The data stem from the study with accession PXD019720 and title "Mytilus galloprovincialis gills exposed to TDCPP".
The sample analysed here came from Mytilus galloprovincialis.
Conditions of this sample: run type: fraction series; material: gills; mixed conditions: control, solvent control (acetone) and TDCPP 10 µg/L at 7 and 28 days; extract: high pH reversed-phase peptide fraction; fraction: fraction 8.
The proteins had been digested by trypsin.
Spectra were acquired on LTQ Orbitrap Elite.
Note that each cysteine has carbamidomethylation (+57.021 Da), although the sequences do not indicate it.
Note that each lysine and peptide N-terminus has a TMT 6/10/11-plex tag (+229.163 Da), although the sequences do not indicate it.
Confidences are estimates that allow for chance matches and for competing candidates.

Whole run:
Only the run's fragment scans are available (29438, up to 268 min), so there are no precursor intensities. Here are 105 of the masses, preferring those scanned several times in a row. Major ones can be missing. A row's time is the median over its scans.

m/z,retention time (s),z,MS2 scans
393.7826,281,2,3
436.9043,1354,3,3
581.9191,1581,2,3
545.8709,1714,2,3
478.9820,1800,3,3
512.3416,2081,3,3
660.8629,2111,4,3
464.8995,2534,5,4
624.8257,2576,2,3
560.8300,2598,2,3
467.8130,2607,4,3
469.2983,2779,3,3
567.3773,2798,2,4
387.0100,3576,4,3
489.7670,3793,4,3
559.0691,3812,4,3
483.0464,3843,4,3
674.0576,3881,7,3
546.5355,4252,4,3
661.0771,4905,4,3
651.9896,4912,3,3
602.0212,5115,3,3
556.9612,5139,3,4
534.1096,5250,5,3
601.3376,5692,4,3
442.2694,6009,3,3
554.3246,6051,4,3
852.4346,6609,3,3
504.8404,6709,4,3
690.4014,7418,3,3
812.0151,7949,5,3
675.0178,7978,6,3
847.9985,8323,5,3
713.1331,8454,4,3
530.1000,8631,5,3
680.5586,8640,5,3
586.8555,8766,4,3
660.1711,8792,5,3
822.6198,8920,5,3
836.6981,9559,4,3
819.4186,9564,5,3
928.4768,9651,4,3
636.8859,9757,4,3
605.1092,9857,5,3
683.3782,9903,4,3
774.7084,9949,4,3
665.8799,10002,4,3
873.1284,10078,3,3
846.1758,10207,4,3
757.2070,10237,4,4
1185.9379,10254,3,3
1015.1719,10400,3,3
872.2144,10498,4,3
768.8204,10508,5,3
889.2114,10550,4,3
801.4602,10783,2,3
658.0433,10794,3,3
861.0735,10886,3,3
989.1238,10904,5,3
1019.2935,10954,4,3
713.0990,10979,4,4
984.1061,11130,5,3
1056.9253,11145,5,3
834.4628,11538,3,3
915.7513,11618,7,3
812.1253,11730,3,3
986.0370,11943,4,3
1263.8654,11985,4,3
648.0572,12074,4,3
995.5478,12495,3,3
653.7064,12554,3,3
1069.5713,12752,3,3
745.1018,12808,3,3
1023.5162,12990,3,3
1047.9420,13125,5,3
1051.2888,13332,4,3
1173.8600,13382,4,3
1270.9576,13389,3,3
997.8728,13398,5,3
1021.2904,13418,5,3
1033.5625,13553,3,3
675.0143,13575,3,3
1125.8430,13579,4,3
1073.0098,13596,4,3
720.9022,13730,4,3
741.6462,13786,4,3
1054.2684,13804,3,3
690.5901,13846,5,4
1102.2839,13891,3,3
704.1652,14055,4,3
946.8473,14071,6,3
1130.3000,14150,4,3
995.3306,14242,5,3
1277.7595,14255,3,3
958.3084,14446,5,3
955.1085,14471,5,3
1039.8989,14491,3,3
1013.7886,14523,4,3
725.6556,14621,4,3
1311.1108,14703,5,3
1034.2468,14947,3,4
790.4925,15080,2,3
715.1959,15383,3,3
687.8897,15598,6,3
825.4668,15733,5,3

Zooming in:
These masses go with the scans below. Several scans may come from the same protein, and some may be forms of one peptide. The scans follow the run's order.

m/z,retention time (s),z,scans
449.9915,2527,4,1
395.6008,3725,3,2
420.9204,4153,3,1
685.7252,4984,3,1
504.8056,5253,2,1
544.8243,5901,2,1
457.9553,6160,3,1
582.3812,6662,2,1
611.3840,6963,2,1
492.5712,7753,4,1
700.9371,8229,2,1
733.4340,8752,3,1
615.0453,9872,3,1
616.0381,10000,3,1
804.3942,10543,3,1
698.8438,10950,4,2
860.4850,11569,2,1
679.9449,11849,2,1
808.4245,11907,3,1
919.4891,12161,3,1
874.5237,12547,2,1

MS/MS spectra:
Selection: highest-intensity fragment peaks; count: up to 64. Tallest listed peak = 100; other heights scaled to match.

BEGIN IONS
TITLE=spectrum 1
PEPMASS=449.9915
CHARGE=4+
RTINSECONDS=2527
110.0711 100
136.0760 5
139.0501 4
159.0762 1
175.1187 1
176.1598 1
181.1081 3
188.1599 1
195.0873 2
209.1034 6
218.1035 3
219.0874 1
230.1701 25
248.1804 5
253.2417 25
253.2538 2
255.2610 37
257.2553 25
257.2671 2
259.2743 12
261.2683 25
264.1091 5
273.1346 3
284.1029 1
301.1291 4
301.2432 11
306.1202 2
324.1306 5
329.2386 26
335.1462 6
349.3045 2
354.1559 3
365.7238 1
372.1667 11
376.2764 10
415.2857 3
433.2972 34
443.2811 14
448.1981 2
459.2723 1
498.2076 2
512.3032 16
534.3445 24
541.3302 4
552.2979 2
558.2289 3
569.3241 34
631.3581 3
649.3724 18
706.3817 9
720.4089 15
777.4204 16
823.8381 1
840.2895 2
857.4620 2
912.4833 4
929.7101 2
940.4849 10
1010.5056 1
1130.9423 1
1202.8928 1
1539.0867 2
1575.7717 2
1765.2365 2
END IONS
Assignment: VNS[-18.0106]GHAYHADTGK - probable
Protein: Putative C1q domain containing protein MgC1q6 (MgC1q6, F0V443)
Assigned peaks:
110.0711: Imm-H
136.0760: Imm-Y
159.0762: internal-TG
181.1081: internal-HA-CO
195.0873: internal-GH
209.1034: internal-HA
230.1701: intact tag
264.1091: internal-S[-18.0106]GH
273.1346: internal-YH-CO
301.1291: internal-YH
301.2432: a1
324.1306: internal-HAD
329.2386: b1
335.1462: internal-S[-18.0106]GHA
372.1667: internal-HAY
376.2764: y1
415.2857: a2
433.2972: y2
443.2811: b2
512.3032: b3
534.3445: y3
541.3302: a4
552.2979: b4-NH3
569.3241: b4
631.3581: y4-H2O
649.3724: y4
706.3817: b5
720.4089: y5
777.4204: b6
857.4620: y6
912.4833: a7
940.4849: b7

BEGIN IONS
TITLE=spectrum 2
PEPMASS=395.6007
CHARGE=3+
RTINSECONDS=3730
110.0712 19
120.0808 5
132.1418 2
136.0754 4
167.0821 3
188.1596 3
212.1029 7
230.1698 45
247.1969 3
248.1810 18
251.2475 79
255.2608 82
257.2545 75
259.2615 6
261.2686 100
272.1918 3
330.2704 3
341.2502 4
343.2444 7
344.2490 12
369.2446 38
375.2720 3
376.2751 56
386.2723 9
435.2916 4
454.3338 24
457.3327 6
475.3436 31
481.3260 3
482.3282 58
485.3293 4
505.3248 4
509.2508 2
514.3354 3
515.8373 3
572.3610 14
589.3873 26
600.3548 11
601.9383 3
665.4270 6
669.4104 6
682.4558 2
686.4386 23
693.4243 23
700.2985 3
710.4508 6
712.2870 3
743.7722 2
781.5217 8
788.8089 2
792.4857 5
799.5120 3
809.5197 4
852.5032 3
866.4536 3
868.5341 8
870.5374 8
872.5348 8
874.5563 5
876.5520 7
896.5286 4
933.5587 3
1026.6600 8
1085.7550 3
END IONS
Assignment: RGGPIVK - possible
Protein: BTB domain-containing protein (AM593_02244, A0A3L5TRH4), if the peptide is right
Assigned peaks:
230.1698: intact tag
343.2444: y4++
376.2751: y1
386.2723: b1
457.3327: y2-H2O
475.3436: y2
682.4558: a5
693.4243: b5-NH3
710.4508: b5
781.5217: a6
792.4857: b6-NH3
809.5197: b6

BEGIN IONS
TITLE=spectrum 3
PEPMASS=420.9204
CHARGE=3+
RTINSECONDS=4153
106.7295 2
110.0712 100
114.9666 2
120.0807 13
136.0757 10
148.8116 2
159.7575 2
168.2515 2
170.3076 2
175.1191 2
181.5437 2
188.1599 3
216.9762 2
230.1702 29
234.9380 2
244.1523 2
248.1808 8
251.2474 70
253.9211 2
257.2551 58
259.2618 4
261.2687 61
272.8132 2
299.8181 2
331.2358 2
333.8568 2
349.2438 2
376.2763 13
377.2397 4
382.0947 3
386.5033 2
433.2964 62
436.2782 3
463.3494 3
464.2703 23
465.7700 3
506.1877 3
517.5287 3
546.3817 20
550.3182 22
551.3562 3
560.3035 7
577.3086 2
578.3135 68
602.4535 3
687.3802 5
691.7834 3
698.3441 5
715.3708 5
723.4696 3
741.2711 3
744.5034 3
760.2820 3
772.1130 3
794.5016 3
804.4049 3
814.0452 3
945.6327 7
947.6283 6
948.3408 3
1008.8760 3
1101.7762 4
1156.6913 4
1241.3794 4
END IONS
Assignment: FSNHLGK - confident
Protein: CCHC-type domain-containing protein (MGAL_10B058923, A0A8B6CJR7)
Assigned peaks:
110.0712: Imm-H
120.0807: Imm-F
230.1702: intact tag
349.2438: a1
376.2763: y1
377.2397: b1
433.2964: y2
436.2782: a2
464.2703: b2
546.3817: y3
550.3182: a3
560.3035: b3-H2O
578.3135: b3
687.3802: a4
698.3441: b4-NH3
715.3708: b4

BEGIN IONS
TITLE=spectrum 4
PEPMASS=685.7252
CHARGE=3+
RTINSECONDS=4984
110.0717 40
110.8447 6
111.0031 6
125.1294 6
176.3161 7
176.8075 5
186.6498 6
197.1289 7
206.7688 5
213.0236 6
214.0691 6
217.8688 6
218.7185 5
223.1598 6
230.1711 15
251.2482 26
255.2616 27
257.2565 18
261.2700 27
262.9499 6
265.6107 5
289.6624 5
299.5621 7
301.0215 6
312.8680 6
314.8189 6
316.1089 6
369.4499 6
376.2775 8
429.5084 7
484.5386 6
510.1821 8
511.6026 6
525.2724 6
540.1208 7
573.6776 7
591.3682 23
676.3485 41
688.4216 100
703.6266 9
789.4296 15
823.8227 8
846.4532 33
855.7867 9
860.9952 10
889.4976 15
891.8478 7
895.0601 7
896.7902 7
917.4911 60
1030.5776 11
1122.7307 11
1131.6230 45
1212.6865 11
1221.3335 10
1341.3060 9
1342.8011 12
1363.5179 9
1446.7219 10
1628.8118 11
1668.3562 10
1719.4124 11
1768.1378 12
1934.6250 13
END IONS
Assignment: STSGGGIGAITVHPSQK - confident
Protein: Cilia- and flagella-associated protein 44 (MGAL_10B009366, A0A8B6HGZ8)
Assigned peaks:
110.0717: Imm-H
230.1711: intact tag
376.2775: y1
591.3682: y3
676.3485: b6
688.4216: y4
789.4296: b7
846.4532: b8
889.4976: a9
917.4911: b9
1030.5776: b10
1131.6230: b11
1212.6865: b12-H2O

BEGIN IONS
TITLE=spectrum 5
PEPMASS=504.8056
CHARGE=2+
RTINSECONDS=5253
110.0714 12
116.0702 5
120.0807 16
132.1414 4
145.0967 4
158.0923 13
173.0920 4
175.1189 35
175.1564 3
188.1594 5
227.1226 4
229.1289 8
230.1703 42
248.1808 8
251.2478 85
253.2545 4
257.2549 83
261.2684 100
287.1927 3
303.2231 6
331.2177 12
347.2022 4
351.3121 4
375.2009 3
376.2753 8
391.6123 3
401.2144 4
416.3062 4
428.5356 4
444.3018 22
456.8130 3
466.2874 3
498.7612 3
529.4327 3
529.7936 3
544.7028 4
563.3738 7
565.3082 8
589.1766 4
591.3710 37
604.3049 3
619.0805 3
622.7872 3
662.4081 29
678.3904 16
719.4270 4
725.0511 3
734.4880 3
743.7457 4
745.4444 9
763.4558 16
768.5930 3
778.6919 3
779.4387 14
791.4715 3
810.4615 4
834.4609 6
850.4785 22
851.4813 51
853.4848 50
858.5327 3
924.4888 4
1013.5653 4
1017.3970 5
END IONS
Assignment: TLFATAR - confident
Protein: vesicle-fusing ATPase (MGAL_10B041428, A0A8B6GF72)
Assigned peaks:
120.0807: Imm-F
158.0923: y1-NH3
175.1189: y1
229.1289: y2-NH3
230.1703: intact tag
303.2231: a1
331.2177: b1
347.2022: y3
401.2144: y4-NH3
416.3062: a2
444.3018: b2
563.3738: a3
565.3082: y5
591.3710: b3
662.4081: b4
678.3904: y6
745.4444: b5-H2O
763.4558: b5

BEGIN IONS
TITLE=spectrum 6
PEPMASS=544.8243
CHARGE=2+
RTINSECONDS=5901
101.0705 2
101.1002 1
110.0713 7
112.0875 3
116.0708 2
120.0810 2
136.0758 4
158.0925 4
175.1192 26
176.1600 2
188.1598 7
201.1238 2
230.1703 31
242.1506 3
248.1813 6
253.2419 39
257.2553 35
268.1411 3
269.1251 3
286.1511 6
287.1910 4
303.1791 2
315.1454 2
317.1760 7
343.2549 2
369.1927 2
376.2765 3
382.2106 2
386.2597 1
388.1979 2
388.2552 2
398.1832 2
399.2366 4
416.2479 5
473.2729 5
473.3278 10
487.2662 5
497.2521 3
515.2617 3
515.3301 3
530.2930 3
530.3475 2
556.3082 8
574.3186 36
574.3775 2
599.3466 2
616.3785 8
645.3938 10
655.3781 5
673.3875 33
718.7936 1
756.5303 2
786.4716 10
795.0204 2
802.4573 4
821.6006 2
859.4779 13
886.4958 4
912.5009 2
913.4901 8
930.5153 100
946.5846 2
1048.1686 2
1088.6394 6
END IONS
Assignment: GWTVIQR - probable
Protein: Fibrinogen-related protein 2 (FREP2, E6ZCD4)
Assigned peaks:
101.0705: Imm-Q
112.0875: Imm-R-NH3
158.0925: y1-NH3
175.1192: y1
230.1703: intact tag
286.1511: y2-NH3
287.1910: b1
303.1791: y2
399.2366: y3-NH3
473.2729: b2
515.3301: y4
556.3082: b3-H2O
574.3186: b3
599.3466: y5-NH3
616.3785: y5
645.3938: a4
655.3781: b4-H2O
673.3875: b4
786.4716: b5
802.4573: y6
1088.6394: precursor

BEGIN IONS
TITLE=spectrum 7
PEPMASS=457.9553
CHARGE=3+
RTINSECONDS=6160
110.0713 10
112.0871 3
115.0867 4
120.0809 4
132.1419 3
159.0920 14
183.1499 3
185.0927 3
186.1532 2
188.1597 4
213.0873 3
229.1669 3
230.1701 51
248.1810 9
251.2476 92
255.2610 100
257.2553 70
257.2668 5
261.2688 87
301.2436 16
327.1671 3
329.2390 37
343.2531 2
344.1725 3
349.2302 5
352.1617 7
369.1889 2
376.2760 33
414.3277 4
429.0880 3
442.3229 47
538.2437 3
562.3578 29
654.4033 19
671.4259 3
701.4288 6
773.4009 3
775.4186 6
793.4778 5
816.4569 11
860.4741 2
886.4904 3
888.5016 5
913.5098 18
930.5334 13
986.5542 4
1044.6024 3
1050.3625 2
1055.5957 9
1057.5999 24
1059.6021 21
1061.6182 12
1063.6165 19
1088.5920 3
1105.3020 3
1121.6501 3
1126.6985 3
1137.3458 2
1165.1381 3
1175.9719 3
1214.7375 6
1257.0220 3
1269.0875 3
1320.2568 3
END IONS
Assignment: VIPDRWK - probable
Protein: RIB43A-like with coiled-coils protein 2 (MGAL_10B031858, A0A8B6FBZ7)
Assigned peaks:
112.0871: Imm-R-NH3
159.0920: Imm-W
230.1701: intact tag
301.2436: a1
329.2390: b1
369.1889: internal-PDR
376.2760: y1
414.3277: a2
442.3229: b2
562.3578: y2
654.4033: b4
701.4288: y3-NH3
793.4778: b5-NH3
816.4569: y4-NH3
913.5098: y5-NH3
930.5334: y5

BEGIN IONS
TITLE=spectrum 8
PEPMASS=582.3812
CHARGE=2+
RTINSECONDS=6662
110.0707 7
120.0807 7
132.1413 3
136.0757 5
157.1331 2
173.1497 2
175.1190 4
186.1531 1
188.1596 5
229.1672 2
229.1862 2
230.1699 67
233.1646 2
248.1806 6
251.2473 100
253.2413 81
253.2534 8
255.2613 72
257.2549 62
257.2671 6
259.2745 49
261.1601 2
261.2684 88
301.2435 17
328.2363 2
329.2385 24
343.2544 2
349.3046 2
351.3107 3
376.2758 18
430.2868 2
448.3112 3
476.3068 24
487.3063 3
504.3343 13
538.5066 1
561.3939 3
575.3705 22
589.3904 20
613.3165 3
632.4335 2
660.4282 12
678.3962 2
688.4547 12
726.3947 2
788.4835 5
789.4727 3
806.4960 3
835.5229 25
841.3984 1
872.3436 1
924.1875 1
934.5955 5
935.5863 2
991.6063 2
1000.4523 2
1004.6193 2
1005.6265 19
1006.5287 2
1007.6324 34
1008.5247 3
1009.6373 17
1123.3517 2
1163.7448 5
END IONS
Assignment: VFVVGGK - probable
Protein: Mab-21-like HhH/H2TH-like domain-containing protein (MGAL_10B018973, A0A8B6GGE0)
Assigned peaks:
120.0807: Imm-F
230.1699: intact tag
301.2435: a1
329.2385: b1
376.2758: y1
448.3112: a2
476.3068: b2
575.3705: b3
589.3904: y4
688.4547: y5
788.4835: b6
835.5229: y6

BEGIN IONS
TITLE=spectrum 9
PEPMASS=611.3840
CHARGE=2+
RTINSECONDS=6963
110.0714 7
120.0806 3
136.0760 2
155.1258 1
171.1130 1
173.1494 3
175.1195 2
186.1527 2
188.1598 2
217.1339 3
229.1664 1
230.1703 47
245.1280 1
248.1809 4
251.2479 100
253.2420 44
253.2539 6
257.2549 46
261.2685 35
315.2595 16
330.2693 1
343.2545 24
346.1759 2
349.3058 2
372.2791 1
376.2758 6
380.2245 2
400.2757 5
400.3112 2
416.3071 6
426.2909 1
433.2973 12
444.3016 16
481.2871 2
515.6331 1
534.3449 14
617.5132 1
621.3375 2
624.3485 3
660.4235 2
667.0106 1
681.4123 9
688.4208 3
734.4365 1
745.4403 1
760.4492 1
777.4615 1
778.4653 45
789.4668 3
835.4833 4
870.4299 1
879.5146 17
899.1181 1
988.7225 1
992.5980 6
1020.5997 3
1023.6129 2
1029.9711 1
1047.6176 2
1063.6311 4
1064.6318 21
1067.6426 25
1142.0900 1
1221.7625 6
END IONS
Assignment: LTPFTGK - confident
Protein: Uncharacterized protein (MGAL_10B005637, A0A8B6FYG0)
Assigned peaks:
120.0806: Imm-F
230.1703: intact tag
315.2595: a1
343.2545: b1
346.1759: internal-TPF
376.2758: y1
416.3071: a2
426.2909: b2-H2O
433.2973: y2
444.3016: b2
534.3449: y3
660.4235: a4
681.4123: y4
688.4208: b4
760.4492: y5-H2O
778.4653: y5
789.4668: b5
879.5146: y6
1221.7625: precursor

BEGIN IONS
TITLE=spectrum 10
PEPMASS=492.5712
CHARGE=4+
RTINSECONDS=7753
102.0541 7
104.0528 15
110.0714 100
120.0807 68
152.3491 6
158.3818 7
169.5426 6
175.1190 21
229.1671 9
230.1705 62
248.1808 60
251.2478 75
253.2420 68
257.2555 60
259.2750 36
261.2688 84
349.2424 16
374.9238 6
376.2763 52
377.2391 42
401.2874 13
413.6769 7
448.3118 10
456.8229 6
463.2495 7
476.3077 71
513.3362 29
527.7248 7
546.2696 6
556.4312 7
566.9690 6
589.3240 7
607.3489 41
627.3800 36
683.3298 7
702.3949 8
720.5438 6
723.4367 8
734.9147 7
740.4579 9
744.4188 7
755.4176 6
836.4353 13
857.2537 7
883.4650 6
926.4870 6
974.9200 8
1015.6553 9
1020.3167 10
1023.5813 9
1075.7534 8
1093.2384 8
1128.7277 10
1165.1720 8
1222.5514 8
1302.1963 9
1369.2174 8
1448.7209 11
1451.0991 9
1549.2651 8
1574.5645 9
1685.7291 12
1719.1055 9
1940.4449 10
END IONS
Assignment: LKDLSIVLNHK - confident
Protein: Tripeptidyl-peptidase 2 (MGAL_10B047648, A0A8B6H8W7)
Assigned peaks:
110.0714: Imm-H
230.1705: intact tag
376.2763: y1
513.3362: y2
627.3800: y3
723.4367: y4-NH3
740.4579: y4
1015.6553: b5
1128.7277: b6

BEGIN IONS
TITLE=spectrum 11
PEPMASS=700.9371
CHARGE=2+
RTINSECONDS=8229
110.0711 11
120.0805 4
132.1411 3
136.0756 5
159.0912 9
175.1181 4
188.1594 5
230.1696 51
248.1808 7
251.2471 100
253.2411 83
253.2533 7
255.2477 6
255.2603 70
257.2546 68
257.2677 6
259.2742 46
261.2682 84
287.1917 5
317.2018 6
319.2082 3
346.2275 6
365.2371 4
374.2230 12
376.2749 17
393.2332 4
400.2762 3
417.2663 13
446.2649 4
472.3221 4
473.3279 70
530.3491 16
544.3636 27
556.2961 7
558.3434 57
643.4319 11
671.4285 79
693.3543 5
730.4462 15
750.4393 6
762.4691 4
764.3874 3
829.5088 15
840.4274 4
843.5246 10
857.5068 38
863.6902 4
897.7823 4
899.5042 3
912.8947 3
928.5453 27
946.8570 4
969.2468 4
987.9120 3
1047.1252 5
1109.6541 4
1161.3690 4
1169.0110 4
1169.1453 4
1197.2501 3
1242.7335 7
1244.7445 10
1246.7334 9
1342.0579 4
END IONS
Assignment: GSALLWAPK - confident
Protein: Cilia- and flagella-associated protein 44 (MGAL_10B009366, A0A8B6HGZ8)
Assigned peaks:
159.0912: Imm-W
230.1696: intact tag
287.1917: b1
346.2275: a2
374.2230: b2
376.2749: y1
417.2663: a3
473.3279: y2
530.3491: a4
544.3636: y3
558.3434: b4
643.4319: a5
671.4285: b5
730.4462: y4
829.5088: a6
843.5246: y5
857.5068: b6
928.5453: b7

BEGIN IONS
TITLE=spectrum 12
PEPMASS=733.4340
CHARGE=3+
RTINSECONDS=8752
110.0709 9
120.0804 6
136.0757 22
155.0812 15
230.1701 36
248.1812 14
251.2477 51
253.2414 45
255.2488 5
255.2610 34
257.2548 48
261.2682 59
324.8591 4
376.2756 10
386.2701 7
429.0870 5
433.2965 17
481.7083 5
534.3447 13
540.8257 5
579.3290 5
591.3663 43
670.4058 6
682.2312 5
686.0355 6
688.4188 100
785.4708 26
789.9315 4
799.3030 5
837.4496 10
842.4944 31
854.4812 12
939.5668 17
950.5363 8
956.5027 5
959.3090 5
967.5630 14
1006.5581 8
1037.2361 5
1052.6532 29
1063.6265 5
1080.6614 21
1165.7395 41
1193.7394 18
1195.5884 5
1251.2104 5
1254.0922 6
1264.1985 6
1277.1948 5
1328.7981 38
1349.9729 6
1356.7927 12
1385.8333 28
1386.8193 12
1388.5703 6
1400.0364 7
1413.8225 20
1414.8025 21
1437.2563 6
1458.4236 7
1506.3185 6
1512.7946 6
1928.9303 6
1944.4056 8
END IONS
Assignment: RPWQGILLYGPPGTGK - confident
Protein: vesicle-fusing ATPase (MGAL_10B041428, A0A8B6GF72)
Assigned peaks:
136.0757: Imm-Y
230.1701: intact tag
376.2756: y1
386.2701: b1
433.2965: y2
534.3447: y3
540.8257: b7++
591.3663: y4
670.4058: y5-H2O
688.4188: y5
785.4708: y6
837.4496: b5-NH3
842.4944: y7
854.4812: b5
939.5668: a6
950.5363: b6-NH3
967.5630: b6
1052.6532: a7
1063.6265: b7-NH3
1080.6614: b7
1165.7395: a8
1193.7394: b8
1328.7981: a9
1356.7927: b9
1385.8333: a10
1413.8225: b10

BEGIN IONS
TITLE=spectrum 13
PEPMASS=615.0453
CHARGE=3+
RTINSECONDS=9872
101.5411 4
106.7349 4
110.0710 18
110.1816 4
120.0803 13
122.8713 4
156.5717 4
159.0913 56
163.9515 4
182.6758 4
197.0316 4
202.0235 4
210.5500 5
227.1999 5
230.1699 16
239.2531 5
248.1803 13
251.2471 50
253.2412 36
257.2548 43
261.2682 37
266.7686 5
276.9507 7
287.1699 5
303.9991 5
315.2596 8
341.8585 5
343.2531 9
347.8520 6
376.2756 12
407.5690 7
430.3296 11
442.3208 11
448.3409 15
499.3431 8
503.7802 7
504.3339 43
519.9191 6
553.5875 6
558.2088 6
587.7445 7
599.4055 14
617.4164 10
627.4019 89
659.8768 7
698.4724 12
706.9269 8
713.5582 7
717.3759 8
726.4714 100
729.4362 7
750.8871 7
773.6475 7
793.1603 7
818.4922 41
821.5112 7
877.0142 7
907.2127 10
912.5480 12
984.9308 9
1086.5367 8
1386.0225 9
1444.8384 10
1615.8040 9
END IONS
Assignment: LVGQVWLGGSIQK - confident
Protein: Selenium-binding protein 1 (MGAL_10B044391, A0A8B6CP85)
Assigned peaks:
159.0913: Imm-W
230.1699: intact tag
315.2596: a1
343.2531: b1
376.2756: y1
442.3208: b2
499.3431: b3
504.3339: y2
599.4055: y3-H2O
617.4164: y3
627.4019: b4
698.4724: a5
726.4714: b5
818.4922: y6
912.5480: b6

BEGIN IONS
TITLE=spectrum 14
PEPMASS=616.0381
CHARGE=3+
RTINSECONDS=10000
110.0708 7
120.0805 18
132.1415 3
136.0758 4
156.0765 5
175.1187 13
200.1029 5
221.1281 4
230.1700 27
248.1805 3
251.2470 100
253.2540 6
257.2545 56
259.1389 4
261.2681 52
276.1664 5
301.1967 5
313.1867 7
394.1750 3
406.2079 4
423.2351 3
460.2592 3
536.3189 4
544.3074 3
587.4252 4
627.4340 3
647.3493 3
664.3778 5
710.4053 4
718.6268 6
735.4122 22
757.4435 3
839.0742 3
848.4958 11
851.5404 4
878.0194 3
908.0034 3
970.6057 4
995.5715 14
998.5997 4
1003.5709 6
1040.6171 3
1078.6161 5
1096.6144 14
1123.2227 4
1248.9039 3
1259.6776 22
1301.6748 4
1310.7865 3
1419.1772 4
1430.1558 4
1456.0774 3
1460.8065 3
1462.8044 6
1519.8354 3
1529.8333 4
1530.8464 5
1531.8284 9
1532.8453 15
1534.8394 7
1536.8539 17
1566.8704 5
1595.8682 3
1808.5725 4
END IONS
Assignment: KYTFIAQLFTR - confident
Protein: Uncharacterized protein (MGAL_10B005637, A0A8B6FYG0)
Assigned peaks:
120.0805: Imm-F
136.0758: Imm-Y
175.1187: y1
230.1700: intact tag
259.1389: y2-NH3
276.1664: y2
313.1867: internal-IAQ
406.2079: y3-NH3
423.2351: y3
536.3189: y4
587.4252: b1
647.3493: y5-NH3
664.3778: y5
735.4122: y6
848.4958: y7
851.5404: b3
970.6057: a4
995.5715: y8
998.5997: b4
1096.6144: y9
1259.6776: y10
1310.7865: b7

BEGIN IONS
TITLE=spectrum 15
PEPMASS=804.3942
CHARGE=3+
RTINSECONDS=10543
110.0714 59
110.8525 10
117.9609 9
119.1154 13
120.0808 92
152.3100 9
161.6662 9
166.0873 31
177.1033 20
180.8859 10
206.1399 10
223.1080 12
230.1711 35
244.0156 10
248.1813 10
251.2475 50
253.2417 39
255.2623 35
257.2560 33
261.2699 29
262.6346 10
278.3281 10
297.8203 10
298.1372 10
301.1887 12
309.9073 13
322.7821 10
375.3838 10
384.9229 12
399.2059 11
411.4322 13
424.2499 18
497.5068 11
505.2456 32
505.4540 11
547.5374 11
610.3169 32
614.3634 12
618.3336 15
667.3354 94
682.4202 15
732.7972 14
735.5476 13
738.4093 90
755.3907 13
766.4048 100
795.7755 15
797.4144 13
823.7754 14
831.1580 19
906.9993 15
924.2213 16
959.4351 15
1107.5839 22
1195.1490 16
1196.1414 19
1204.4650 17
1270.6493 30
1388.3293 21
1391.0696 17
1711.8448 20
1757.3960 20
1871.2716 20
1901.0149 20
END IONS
Assignment: HGADGVPPFYIHTMSTFTGF - probable
Protein: Putative C1q domain containing protein MgC1q6 (MgC1q6, F0V443)
Assigned peaks:
110.0714: Imm-H
120.0808: Imm-F
166.0873: y1
223.1080: y2
230.1711: intact tag
424.2499: b2
505.2456: internal-PPFY
610.3169: b4
618.3336: internal-PPFYI
667.3354: b5
738.4093: a6
755.3907: internal-PPFYIH
766.4048: b6
1107.5839: b9
1270.6493: b10

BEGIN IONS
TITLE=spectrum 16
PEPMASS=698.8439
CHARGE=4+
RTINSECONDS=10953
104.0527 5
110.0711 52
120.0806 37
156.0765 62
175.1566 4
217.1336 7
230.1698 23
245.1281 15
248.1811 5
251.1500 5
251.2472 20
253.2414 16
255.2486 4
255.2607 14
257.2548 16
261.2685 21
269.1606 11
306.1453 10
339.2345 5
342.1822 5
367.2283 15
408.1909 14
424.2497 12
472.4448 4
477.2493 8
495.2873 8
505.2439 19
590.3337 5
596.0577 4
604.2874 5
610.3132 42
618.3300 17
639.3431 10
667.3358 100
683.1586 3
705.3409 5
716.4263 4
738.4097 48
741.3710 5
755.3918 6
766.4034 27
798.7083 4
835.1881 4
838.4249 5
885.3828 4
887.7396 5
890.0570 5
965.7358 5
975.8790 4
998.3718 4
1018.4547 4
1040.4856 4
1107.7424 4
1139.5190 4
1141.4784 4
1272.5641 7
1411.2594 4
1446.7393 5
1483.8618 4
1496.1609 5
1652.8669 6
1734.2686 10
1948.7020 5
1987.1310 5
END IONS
Compared with scan 15, the neutral mass is about 381.19 Da heavier. Shared peaks include that scan's b2, b4, b5 and b6. Moved by the same mass: scan 15's y2 to 604.2874 (y5 here).
Assignment: HGADGVPPFYIHTMSTFTGFMLH - confident
Protein: Putative C1q domain containing protein MgC1q6 (MgC1q6, F0V443)
Assigned peaks:
104.0527: Imm-M
110.0711: Imm-H
120.0806: Imm-F
156.0765: y1
217.1336: internal-PF-CO
230.1698: intact tag
245.1281: internal-PF
251.1500: y2-H2O
269.1606: y2
306.1453: internal-FTG
339.2345: a1
342.1822: internal-PPF
367.2283: b1
408.1909: internal-PFY
424.2497: b2
495.2873: b3
505.2439: internal-PPFY
604.2874: y5
610.3132: b4
618.3300: internal-PPFYI
639.3431: a5
667.3358: b5
705.3409: y6
738.4097: a6
755.3918: internal-PPFYIH
766.4034: b6
1040.4856: y9
1272.5641: y11

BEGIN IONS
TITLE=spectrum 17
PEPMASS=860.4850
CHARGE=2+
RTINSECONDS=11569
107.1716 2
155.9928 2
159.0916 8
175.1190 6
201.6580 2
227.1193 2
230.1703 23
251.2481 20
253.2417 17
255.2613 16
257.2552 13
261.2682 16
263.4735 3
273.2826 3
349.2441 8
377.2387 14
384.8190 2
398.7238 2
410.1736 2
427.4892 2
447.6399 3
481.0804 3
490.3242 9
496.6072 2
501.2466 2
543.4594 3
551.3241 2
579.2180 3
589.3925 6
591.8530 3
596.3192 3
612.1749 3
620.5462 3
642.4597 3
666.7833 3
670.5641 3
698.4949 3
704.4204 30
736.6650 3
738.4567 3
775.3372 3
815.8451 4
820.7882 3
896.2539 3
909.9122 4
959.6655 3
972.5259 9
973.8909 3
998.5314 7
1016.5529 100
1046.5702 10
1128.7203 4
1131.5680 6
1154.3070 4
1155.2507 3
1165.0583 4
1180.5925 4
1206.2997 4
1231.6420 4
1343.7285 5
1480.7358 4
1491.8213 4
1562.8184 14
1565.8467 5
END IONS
Assignment: FLVDPSTGWITVR - confident
Protein: Protocadherin Fat 4 (MGAL_10B068602, A0A8B6FW24)
Assigned peaks:
159.0916: Imm-W
175.1190: y1
230.1703: intact tag
349.2441: a1
377.2387: b1
490.3242: b2
589.3925: b3
704.4204: b4
998.5314: y9-H2O
1016.5529: y9
1046.5702: b8
1131.5680: y10
1343.7285: y12

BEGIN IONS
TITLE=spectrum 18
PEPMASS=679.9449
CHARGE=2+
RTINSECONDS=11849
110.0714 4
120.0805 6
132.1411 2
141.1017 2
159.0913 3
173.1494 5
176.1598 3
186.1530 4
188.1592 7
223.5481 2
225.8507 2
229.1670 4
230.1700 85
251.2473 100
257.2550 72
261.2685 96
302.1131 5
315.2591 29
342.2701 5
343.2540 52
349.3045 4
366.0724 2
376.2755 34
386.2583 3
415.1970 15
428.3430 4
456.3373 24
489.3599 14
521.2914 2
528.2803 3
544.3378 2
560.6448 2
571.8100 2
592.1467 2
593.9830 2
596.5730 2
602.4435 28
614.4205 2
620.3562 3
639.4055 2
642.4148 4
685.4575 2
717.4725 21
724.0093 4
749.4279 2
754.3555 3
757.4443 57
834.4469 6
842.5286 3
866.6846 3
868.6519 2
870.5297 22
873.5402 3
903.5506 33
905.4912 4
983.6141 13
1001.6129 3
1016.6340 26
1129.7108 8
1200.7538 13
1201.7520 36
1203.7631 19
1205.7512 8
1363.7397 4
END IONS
Assignment: IIWDLIK - confident
Protein: isocitrate dehydrogenase (NADP(+)) (MGAL_10B082744, A0A8B6C864)
Assigned peaks:
159.0913: Imm-W
230.1700: intact tag
315.2591: a1
343.2540: b1
376.2755: y1
415.1970: internal-IWD
428.3430: a2
456.3373: b2
489.3599: y2
528.2803: internal-IWDL
602.4435: y3
614.4205: a3
642.4148: b3
717.4725: y4
757.4443: b4
842.5286: a5
870.5297: b5
903.5506: y5
983.6141: b6
1016.6340: y6

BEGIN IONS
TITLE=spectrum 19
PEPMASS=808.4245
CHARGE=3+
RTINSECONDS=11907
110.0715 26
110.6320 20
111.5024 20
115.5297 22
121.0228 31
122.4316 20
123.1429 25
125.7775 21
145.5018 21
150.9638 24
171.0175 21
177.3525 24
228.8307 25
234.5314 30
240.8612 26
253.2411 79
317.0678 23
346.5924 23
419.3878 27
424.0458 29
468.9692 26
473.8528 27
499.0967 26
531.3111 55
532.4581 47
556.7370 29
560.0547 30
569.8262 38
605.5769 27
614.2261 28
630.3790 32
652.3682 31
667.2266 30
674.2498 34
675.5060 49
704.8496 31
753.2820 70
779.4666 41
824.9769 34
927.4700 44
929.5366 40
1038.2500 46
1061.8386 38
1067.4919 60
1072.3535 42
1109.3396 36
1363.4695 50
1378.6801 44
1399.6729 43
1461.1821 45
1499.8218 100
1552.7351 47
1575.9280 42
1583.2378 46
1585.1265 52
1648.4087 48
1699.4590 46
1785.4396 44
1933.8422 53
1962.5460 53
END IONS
Assignment: GPFVQLSSPTINFMQIDSGR - likely
Protein: MSP domain-containing protein (MGAL_10B081579, A0A8B6GKV7), if the peptide is right
Assigned peaks:
531.3111: b3
630.3790: b4
1067.4919: y9
1378.6801: y12
1552.7351: y14

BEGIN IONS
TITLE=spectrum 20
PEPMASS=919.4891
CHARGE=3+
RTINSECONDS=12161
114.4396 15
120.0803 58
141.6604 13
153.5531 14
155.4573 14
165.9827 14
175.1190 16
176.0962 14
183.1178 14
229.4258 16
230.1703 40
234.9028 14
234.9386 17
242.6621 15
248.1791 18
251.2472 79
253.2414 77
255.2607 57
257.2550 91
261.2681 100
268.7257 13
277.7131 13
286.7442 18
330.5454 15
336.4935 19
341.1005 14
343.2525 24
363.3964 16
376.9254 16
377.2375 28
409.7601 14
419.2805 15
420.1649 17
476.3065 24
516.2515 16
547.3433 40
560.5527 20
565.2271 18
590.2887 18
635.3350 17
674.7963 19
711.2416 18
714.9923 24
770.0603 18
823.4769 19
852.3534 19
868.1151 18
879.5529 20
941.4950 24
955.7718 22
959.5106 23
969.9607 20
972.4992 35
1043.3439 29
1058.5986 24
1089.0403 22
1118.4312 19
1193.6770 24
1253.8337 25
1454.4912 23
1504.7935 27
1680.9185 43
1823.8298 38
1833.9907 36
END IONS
Assignment: FVAPEEGFFYFSVTICTKR - probable
Protein: Putative C1q domain containing protein MgC1q6 (MgC1q6, F0V443)
Assigned peaks:
120.0803: Imm-F
175.1190: y1
230.1703: intact tag
377.2375: b1
476.3065: b2
547.3433: b3
941.4950: b7-H2O
959.5106: b7
1193.6770: y8

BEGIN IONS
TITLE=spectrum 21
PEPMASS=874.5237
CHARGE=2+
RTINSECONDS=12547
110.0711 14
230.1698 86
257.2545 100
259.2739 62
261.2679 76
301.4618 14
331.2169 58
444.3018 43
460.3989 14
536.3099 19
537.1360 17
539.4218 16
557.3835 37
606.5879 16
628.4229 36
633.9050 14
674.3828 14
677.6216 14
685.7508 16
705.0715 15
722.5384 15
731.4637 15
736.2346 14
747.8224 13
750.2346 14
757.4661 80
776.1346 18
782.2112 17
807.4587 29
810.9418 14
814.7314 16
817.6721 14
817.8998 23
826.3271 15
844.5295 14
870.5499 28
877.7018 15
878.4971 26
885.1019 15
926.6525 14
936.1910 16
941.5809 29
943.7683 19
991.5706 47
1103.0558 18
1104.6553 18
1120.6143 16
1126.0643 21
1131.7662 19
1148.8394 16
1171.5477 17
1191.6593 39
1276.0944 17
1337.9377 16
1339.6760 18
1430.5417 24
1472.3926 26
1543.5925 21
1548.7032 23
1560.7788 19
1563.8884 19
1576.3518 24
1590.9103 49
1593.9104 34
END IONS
Assignment: TILAEIAASLCK - confident
Protein: Uncharacterized protein (MGAL_10B005637, A0A8B6FYG0)
Assigned peaks:
230.1698: intact tag
331.2169: b1
444.3018: b2
536.3099: y2
557.3835: b3
628.4229: b4
757.4661: b5
807.4587: y5
870.5499: b6
878.4971: y6
941.5809: b7
991.5706: y7
1120.6143: y8
1191.6593: y9

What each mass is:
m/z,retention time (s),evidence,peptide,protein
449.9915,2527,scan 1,VNS[-18.0106]GHAYHADTGK,MgC1q6
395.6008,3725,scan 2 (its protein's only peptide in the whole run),RGGPIVK (uncertain),"BTB domain-containing protein (A0A3L5TRH4), if the peptide is right (rests on one peptide)"
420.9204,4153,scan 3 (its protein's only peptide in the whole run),FSNHLGK,CCHC-type domain-containing protein (A0A8B6CJR7) (rests on one peptide)
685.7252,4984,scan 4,STSGGGIGAITVHPSQK,Cilia- and flagella-associated protein 44 (A0A8B6HGZ8)
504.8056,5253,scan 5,TLFATAR,vesicle-fusing ATPase (A0A8B6GF72)
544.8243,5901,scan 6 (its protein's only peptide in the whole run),GWTVIQR,FREP2 (rests on one peptide)
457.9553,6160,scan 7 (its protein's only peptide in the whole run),VIPDRWK,RIB43A-like with coiled-coils protein 2 (A0A8B6FBZ7) (rests on one peptide)
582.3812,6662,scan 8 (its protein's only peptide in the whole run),VFVVGGK,Mab-21-like HhH/H2TH-like domain-containing protein (A0A8B6GGE0) (rests on one peptide)
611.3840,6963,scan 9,LTPFTGK,Uncharacterized protein (A0A8B6FYG0)
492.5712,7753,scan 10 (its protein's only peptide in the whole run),LKDLSIVLNHK,Tripeptidyl-peptidase 2 (A0A8B6H8W7) (rests on one peptide)
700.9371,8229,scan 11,GSALLWAPK,Cilia- and flagella-associated protein 44 (A0A8B6HGZ8)
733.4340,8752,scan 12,RPWQGILLYGPPGTGK,vesicle-fusing ATPase (A0A8B6GF72)
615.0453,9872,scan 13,LVGQVWLGGSIQK,Selenium-binding protein 1 (A0A8B6CP85)
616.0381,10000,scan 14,KYTFIAQLFTR,Uncharacterized protein (A0A8B6FYG0)
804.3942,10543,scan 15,HGADGVPPFYIHTMSTFTGF,MgC1q6
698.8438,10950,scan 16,HGADGVPPFYIHTMSTFTGFMLH,MgC1q6
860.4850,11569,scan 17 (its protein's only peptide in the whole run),FLVDPSTGWITVR,Protocadherin Fat 4 (A0A8B6FW24) (rests on one peptide)
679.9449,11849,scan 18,IIWDLIK,isocitrate dehydrogenase (NADP(+)) (A0A8B6C864)
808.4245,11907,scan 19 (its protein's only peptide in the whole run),GPFVQLSSPTINFMQIDSGR (uncertain),"MSP domain-containing protein (A0A8B6GKV7), if the peptide is right (rests on one peptide)"
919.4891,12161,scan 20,FVAPEEGFFYFSVTICTKR,MgC1q6
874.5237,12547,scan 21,TILAEIAASLCK,Uncharacterized protein (A0A8B6FYG0)

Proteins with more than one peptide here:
- Scans 1, 15, 16 and 20: 4 peptides of Putative C1q domain containing protein MgC1q6 (MgC1q6, F0V443). These scans cover residues 129-160 and 209-231 of its 231 residues.
- Scans 4 and 11: 2 peptides of Cilia- and flagella-associated protein 44 (MGAL_10B009366, A0A8B6HGZ8). These scans cover residues 96-112 and 432-440 of its 1758 residues.
- Scans 5 and 12: 2 peptides of vesicle-fusing ATPase (MGAL_10B041428, A0A8B6GF72). These scans cover residues 181-196 and 234-240 of its 460 residues.
- Scans 9, 14 and 21: 3 peptides of Uncharacterized protein (MGAL_10B005637, A0A8B6FYG0). These scans cover residues 617-628, 914-920 and 958-968 of its 1011 residues.